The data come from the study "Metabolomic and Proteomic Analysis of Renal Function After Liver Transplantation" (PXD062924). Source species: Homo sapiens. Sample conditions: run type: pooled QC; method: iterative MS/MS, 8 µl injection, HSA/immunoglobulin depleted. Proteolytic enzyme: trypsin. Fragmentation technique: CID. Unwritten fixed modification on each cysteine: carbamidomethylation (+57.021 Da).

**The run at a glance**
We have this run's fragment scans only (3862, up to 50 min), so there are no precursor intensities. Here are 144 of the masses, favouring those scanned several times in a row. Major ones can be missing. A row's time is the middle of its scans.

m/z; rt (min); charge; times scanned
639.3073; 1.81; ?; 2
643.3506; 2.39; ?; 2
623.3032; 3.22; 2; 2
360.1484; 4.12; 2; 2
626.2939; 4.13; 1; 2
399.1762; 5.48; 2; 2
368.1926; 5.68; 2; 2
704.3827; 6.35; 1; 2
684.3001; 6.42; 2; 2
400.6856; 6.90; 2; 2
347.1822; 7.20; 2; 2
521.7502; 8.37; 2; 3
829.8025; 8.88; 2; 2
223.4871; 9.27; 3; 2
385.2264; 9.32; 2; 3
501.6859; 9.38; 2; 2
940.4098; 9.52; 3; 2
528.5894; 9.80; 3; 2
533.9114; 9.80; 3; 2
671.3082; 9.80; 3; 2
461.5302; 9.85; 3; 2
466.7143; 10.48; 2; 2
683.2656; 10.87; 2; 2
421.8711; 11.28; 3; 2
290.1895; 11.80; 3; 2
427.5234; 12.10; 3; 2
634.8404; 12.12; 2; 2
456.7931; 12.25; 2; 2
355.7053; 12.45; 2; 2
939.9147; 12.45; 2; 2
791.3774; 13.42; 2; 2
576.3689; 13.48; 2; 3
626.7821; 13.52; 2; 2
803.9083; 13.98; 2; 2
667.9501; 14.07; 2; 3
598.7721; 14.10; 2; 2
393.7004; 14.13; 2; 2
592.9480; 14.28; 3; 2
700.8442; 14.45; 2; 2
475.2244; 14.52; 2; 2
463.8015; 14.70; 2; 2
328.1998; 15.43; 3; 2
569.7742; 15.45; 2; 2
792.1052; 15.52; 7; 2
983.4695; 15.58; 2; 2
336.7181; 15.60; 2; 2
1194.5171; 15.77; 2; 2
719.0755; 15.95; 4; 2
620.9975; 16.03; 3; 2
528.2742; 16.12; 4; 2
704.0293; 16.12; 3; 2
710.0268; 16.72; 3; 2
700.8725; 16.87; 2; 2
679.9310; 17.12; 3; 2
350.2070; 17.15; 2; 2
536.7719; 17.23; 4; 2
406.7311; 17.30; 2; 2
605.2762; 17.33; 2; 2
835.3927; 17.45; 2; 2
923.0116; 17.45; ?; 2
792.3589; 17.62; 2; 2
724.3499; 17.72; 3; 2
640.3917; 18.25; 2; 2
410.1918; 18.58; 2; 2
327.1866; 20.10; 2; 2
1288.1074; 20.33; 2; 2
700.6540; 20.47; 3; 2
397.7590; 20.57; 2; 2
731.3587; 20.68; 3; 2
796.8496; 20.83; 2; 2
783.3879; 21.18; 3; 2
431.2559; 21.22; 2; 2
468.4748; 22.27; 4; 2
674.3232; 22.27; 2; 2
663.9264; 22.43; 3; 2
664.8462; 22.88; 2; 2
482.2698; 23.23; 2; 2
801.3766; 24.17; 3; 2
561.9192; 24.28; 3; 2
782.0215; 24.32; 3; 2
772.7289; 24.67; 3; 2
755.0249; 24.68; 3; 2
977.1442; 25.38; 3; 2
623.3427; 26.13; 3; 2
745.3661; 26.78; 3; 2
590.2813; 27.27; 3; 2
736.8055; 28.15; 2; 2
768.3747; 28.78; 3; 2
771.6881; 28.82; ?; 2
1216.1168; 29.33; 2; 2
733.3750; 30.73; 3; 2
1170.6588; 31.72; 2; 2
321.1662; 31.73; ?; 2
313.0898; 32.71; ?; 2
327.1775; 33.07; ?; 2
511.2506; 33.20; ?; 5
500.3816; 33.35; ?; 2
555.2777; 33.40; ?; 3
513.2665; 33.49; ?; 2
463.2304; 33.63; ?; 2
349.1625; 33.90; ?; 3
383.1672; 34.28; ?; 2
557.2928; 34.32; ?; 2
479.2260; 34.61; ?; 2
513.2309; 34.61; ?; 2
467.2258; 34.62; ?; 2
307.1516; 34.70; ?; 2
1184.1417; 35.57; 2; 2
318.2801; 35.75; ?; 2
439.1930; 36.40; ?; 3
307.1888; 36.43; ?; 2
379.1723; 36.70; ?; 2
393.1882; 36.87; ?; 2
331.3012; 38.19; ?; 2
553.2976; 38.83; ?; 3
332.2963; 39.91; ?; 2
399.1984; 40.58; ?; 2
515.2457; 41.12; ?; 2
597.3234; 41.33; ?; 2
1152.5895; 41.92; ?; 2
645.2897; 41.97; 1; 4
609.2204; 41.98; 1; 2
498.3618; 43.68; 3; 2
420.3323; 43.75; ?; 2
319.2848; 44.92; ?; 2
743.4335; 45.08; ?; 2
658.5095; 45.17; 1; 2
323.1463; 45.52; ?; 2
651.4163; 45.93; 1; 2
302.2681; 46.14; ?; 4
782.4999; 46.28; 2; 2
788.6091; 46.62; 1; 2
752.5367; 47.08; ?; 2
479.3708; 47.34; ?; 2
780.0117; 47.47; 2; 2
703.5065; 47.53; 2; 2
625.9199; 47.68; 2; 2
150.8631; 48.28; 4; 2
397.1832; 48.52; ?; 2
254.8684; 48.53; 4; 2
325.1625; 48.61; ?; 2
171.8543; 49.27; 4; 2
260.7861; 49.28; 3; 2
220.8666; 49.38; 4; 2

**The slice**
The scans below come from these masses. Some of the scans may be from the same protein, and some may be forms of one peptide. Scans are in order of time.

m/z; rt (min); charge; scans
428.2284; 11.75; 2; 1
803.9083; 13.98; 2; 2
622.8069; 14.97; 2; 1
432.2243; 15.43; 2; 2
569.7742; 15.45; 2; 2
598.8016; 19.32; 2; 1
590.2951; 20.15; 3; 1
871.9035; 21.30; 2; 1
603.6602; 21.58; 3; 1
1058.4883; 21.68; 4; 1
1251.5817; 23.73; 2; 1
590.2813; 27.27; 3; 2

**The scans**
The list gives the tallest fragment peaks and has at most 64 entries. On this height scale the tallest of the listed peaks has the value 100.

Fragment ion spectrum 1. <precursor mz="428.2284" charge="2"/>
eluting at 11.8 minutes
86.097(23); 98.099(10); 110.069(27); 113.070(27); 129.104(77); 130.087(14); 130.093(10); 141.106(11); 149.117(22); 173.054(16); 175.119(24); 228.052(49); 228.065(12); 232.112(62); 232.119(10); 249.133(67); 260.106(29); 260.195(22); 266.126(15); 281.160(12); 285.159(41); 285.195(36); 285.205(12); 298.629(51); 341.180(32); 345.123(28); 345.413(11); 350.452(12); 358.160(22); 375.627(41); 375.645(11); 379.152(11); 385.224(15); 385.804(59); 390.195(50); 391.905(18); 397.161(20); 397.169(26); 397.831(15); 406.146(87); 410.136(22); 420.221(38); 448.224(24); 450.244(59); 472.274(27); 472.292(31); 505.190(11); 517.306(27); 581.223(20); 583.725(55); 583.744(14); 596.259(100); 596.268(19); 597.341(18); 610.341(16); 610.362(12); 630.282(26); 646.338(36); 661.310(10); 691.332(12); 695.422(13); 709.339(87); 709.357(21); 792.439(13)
Matched peaks: 260.195 (y2 +LK) | 695.422 (y6) | 260.106 (b2 +CV) | 397.169 (b3 +H) | 596.259 (b5 +QA) | 298.629 (b5++) | 709.339 (b6 +L) | 130.087 (y1-NH3) | 379.152 (b3-H2O) | 691.332 (b6-H2O) | 232.112 (a2) | 450.244 (HQAL internal) | 86.097 (Imm-L/I) | 110.069 (Imm-H)
Candidate sequences:
1. CVHQALK (confidence 0.85)
Source protein: Plasma protease C1 inhibitor (SERPING1, P05155)

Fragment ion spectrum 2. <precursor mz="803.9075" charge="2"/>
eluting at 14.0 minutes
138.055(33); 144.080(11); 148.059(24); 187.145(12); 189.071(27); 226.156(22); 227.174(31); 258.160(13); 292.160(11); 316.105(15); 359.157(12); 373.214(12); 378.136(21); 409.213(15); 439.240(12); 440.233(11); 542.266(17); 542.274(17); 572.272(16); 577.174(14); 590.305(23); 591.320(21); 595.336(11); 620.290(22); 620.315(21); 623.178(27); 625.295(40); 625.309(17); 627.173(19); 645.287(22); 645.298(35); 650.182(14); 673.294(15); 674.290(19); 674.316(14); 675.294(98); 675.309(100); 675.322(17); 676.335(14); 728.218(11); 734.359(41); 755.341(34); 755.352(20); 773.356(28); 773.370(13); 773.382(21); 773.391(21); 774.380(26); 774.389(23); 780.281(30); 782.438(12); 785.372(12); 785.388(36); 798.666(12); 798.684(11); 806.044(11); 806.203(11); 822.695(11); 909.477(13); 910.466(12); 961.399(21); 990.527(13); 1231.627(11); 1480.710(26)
Matched peaks: 590.305 (y5) | 909.477 (y8 +GVY) | 734.359 (y13++) | 1231.627 (b11) | 359.157 (y3-NH3)
Candidate sequences:
1. [+26.0157]-LRTEGDGVYTLNDK (confidence 0.30)
Source protein: Haptoglobin (HP, P00738) (or a close relative), if the peptide is right

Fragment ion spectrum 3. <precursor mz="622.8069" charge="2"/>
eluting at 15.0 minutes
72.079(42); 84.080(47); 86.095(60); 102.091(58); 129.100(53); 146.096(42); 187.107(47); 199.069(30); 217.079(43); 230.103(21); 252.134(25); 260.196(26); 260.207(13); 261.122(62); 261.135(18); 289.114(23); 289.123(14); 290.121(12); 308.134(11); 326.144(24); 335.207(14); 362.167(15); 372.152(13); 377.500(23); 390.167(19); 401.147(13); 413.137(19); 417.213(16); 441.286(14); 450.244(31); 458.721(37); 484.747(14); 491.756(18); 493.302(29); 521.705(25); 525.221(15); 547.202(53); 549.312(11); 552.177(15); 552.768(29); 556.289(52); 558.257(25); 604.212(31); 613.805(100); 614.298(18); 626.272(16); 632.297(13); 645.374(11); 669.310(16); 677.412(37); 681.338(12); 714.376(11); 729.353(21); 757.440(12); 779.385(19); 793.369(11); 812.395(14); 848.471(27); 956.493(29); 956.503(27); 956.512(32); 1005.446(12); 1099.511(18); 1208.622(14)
Matched peaks: no assignments
Candidate sequences: no confident match

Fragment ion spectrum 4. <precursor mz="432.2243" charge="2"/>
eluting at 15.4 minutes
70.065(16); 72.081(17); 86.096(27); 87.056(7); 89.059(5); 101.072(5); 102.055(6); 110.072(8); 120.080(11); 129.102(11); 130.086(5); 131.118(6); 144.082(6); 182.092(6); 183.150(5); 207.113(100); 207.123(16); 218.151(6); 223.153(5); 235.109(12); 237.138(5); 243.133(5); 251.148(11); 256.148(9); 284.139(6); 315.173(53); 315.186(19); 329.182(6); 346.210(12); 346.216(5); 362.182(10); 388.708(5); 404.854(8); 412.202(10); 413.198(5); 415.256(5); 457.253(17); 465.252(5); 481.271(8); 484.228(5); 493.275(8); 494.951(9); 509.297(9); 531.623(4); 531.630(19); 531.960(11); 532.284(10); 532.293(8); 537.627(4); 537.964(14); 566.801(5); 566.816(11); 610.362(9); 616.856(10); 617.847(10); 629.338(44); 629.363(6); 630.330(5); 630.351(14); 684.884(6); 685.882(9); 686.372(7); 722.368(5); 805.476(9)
Matched peaks: 218.151 (y2 +AK) | 346.210 (y3 +Q) | 532.284 (y4 +W) | 629.338 (y5 +P) | 315.173 (y5++) | 388.708 (y6++ +F) | 235.109 (b2 +SF) | 129.102 (y1-H2O) | 130.086 (y1-NH3) | 329.182 (y3-NH3) | 207.113 (a2) | 70.065 (Imm-P) | 101.072 (Imm-Q) | 120.080 (Imm-F)
Candidate sequences:
1. SFPWQAK (confidence 0.98)
Source protein: Haptoglobin (HP, P00738) (or a close relative)

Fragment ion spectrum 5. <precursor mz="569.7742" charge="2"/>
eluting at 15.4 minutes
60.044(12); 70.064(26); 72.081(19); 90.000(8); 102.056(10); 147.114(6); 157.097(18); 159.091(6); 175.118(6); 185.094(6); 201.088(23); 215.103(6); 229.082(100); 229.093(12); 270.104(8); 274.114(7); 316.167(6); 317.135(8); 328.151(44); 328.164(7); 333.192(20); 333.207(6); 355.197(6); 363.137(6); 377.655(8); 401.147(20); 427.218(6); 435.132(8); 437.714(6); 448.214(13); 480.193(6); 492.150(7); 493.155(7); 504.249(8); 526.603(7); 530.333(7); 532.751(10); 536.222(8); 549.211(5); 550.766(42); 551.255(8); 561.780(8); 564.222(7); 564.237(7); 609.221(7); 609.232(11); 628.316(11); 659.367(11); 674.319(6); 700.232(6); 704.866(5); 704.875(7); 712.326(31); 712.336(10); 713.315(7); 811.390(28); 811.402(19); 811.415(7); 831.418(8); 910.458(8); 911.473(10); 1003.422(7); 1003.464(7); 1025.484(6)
Matched peaks: 147.114 (y1 +K) | 333.192 (y2 +W) | 448.214 (y3 +D) | 712.326 (y5 +YT) | 811.402 (y6 +V) | 910.458 (y7 +V) | 1025.484 (y8 +D) | 229.082 (b2 +[+26.0157]-SD) | 328.151 (b3 +V) | 427.218 (b4 +V) | 316.167 (y2-NH3) | 504.249 (y8-H2O++) | 201.088 (a2) | 215.103 (DV internal) | 60.044 (Imm-S) | 72.081 (Imm-V) | 159.091 (Imm-W)
Candidate sequences:
1. [+26.0157]-SDVVYTDWK (confidence 0.85)
Source protein: Alpha-1-acid glycoprotein 1 (ORM1, P02763)

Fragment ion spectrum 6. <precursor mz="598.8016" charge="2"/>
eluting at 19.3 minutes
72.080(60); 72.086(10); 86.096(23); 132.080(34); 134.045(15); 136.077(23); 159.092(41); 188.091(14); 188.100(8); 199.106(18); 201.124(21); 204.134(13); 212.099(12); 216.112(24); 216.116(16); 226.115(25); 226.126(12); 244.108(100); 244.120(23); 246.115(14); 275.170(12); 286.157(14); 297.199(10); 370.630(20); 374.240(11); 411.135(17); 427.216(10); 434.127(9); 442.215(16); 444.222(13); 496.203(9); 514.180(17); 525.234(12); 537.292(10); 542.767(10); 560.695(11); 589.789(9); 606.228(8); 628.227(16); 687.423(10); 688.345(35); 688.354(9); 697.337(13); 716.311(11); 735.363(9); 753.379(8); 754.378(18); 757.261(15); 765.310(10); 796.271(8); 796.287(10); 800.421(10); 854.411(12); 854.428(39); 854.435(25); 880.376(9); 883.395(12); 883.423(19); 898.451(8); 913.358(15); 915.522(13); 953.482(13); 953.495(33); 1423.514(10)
Matched peaks: 753.379 (y7) | 854.428 (y8 +T) | 953.495 (y9 +V) | 244.108 (b2 +GW) | 444.222 (b4 +VT) | 735.363 (y7-H2O) | 216.112 (a2) | 72.080 (Imm-V) | 86.096 (Imm-L/I) | 159.092 (Imm-W)
Candidate sequences:
1. GWVTDGFSSLK (confidence 0.90)
Source protein: Apolipoprotein C-III (APOC3, P02656)

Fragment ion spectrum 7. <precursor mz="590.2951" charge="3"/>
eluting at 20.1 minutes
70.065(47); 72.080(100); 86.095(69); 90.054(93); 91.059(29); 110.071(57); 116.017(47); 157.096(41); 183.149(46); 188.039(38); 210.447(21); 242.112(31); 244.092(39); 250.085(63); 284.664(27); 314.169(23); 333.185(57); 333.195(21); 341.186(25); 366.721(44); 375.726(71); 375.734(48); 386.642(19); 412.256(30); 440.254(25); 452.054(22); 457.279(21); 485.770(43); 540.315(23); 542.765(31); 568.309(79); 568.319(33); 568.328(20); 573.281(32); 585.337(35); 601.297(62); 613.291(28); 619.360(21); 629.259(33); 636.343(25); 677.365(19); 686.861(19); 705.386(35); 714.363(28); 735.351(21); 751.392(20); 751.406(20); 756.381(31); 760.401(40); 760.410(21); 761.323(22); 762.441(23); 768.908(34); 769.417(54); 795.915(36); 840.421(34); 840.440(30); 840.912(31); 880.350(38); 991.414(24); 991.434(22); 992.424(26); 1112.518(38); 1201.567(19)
Matched peaks: 90.054 (y1 +A) | 250.085 (y2 +C) | 991.434 (y8) | 1201.567 (y10 +PI) | 601.297 (y10++) | 341.186 (b4) | 440.254 (b5 +V) | 568.309 (b6 +Q) | 636.343 (b12++) | 686.861 (b13++ +T) | 760.401 (b14++ +F) | 840.421 (b15++ +C) | 751.392 (b14-H2O++) | 157.096 (a2) | 412.256 (a5) | 540.315 (a6) | 70.065 (Imm-P) | 72.080 (Imm-V) | 86.095 (Imm-L/I) | 110.071 (Imm-H)
Candidate sequences:
1. SPVGVQPILNEHTFCA (confidence 0.98)
Source protein: Haptoglobin (HP, P00738)

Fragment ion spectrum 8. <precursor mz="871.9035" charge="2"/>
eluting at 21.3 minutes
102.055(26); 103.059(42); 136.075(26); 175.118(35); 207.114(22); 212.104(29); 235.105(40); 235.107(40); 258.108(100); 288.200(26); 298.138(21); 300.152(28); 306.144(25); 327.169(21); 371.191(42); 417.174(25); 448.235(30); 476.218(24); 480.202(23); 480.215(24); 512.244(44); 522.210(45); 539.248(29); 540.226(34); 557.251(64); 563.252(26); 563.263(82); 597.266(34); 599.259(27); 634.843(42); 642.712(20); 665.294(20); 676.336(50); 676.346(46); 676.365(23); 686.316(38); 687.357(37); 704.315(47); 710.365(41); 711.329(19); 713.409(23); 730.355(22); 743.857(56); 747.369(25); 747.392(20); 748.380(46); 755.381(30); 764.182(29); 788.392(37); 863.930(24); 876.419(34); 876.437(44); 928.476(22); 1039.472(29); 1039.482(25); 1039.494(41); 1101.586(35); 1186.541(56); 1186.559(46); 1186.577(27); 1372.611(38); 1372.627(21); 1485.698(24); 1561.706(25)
Matched peaks: 175.118 (y1 +R) | 288.200 (y2 +L) | 448.235 (y3 +C) | 563.263 (y4 +D) | 676.346 (y5 +L) | 747.392 (y6 +A) | 876.419 (y7 +E) | 1039.482 (y8 +Y) | 1186.559 (y9 +F) | 1372.627 (y11 +GE) | 1485.698 (y12 +L) | 258.108 (b2 +EQ) | 371.191 (b3 +L) | 557.251 (b5 +GE) | 704.315 (b6 +F) | 730.355 (y6-NH3) | 539.248 (b5-H2O) | 540.226 (b5-NH3) | 686.316 (b6-H2O) | 102.055 (a1) | 300.152 (LGE internal) | 136.075 (Imm-Y)
Candidate sequences:
1. EQLGEFYEALDCLR (confidence 0.99)
Source protein: Alpha-1-acid glycoprotein 1 (ORM1, P02763)

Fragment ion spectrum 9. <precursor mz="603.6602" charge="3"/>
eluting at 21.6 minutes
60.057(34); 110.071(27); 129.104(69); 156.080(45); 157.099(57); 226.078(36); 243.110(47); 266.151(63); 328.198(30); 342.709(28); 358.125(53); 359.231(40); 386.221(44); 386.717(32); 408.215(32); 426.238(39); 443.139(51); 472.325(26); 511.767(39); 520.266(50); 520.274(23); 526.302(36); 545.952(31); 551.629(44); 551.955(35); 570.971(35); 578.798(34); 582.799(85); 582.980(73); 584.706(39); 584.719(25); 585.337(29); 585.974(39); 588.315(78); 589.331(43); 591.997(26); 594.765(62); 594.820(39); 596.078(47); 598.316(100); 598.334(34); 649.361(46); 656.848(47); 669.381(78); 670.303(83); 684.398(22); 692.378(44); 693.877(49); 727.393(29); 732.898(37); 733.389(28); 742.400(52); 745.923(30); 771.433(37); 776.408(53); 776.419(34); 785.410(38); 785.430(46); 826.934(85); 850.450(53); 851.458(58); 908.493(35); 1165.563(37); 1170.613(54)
Matched peaks: 472.325 (y4) | 684.398 (y6 +PD) | 342.709 (y6++) | 771.433 (y7 +S) | 386.221 (y7++) | 908.493 (y8 +H) | 692.378 (y12++) | 776.419 (y14++ +S[-18.0106]V) | 826.934 (y15++ +T) | 551.629 (y15+++) | 157.099 (b2 +GV) | 426.238 (b5 +TS[-18.0106]V) | 732.898 (y13-H2O++) | 733.389 (y13-NH3++) | 129.104 (a2) | 110.071 (Imm-H)
Candidate sequences:
1. GVTS[-18.0106]VSQIFHSPDLAIR (confidence 0.15)
2. GVTSVS[-18.0106]QIFHSPDLAIR (confidence 0.15)
3. GVT[-18.0106]SVSQIFHSPDLAIR (confidence 0.05)
Source protein: Plasma protease C1 inhibitor (SERPING1, P05155), if the peptide is right

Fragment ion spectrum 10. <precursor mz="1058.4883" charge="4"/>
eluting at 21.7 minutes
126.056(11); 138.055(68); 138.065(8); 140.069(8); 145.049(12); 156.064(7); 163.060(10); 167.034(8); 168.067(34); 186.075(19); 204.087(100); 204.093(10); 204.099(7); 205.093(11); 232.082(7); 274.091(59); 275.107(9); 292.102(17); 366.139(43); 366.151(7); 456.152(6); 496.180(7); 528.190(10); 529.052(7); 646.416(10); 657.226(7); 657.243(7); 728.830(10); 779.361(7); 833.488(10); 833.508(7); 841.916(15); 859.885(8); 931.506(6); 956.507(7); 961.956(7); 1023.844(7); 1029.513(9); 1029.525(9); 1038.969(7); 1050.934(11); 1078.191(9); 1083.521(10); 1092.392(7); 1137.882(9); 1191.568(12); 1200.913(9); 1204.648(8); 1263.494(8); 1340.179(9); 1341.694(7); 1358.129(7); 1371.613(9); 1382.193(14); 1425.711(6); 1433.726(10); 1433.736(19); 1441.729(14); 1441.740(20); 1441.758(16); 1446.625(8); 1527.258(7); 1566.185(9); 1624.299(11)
Matched peaks: no assignments
Candidate sequences: no reliable match

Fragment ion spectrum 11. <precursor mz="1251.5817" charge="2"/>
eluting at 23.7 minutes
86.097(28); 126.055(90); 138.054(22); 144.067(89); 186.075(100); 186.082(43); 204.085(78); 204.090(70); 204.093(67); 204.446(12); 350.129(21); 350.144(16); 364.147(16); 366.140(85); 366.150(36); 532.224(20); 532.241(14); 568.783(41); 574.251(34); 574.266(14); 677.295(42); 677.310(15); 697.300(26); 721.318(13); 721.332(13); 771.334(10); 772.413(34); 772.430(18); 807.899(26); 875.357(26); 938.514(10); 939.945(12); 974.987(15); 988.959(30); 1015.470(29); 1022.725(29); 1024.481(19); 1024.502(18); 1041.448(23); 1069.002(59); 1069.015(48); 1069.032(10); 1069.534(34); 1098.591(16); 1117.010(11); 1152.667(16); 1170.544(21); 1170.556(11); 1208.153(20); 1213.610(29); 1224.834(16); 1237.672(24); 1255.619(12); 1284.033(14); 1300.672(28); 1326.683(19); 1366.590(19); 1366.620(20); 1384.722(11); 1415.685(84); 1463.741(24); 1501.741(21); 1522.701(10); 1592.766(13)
Matched peaks: no assignments
Candidate sequences: not identified

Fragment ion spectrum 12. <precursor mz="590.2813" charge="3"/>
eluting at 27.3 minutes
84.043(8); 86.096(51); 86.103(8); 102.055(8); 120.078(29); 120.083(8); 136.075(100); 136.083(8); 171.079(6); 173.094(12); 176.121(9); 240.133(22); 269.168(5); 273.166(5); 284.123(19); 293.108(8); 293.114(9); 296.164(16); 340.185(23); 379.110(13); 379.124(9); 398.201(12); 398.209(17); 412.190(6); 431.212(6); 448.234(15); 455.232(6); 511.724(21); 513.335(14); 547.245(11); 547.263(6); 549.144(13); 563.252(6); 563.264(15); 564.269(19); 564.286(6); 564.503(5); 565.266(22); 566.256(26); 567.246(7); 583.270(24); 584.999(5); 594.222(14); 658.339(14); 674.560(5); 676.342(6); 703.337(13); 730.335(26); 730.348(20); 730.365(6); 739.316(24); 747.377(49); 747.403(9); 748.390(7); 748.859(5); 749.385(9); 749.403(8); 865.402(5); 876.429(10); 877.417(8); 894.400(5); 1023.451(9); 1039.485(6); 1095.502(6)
Compared with scan 8, the neutral mass is about 26.03 Da heavier. The peaks in common include that scan's y3, y4, y5, y6, y7 and y8. Moved by the same mass: scan 8's b5 to 583.270, b6 to 730.335.
Matched peaks: 448.234 (y3 +CLR) | 563.264 (y4 +D) | 676.342 (y5 +L) | 747.377 (y6 +A) | 876.429 (y7 +E) | 1039.485 (y8 +Y) | 284.123 (b2 +[+26.0157]-EQ) | 583.270 (b5 +LGE) | 730.335 (b6 +F) | 431.212 (y3-NH3) | 658.339 (y5-H2O) | 730.348 (y6-NH3) | 511.724 (y8-NH3++) | 565.266 (b5-H2O) | 293.114 (YE internal) | 84.043 (Imm-E-H2O) | 86.096 (Imm-L/I) | 102.055 (Imm-E) | 120.083 (Imm-F) | 136.075 (Imm-Y)
Candidate sequences:
1. [+26.0157]-EQLGEFYEALDCLR (confidence 0.90)
Source protein: Alpha-1-acid glycoprotein 1 (ORM1, P02763)

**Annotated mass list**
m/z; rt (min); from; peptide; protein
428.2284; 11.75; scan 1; CVHQALK; SERPING1
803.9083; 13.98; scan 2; [+26.0157]-LRTEGDGVYTLNDK (only a guess); HP (or a close relative), if the peptide is right
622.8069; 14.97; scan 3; unknown; -
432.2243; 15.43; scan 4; SFPWQAK; HP (or a close relative)
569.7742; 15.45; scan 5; [+26.0157]-SDVVYTDWK; ORM1
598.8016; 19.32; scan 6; GWVTDGFSSLK; APOC3
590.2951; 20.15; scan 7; SPVGVQPILNEHTFCA; HP
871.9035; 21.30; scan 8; EQLGEFYEALDCLR; ORM1
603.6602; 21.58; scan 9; GVTS[-18.0106]VSQIFHSPDLAIR (only a guess); SERPING1, if the peptide is right
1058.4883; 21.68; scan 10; unknown; -
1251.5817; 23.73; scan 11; unknown; -
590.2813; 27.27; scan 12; [+26.0157]-EQLGEFYEALDCLR; ORM1

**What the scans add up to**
- Scans 4 and 7: 2 peptides of Haptoglobin (HP, P00738). These scans cover residues 172-178 and 326-341 of its 406 residues. 1 of the peptides could also come from a close relative. Scan 2 may belong here too.
- Scans 5, 8 and 12: 2 peptides of Alpha-1-acid glycoprotein 1 (ORM1, P02763). These scans cover residues 154-167 and 171-179 of its 201 residues.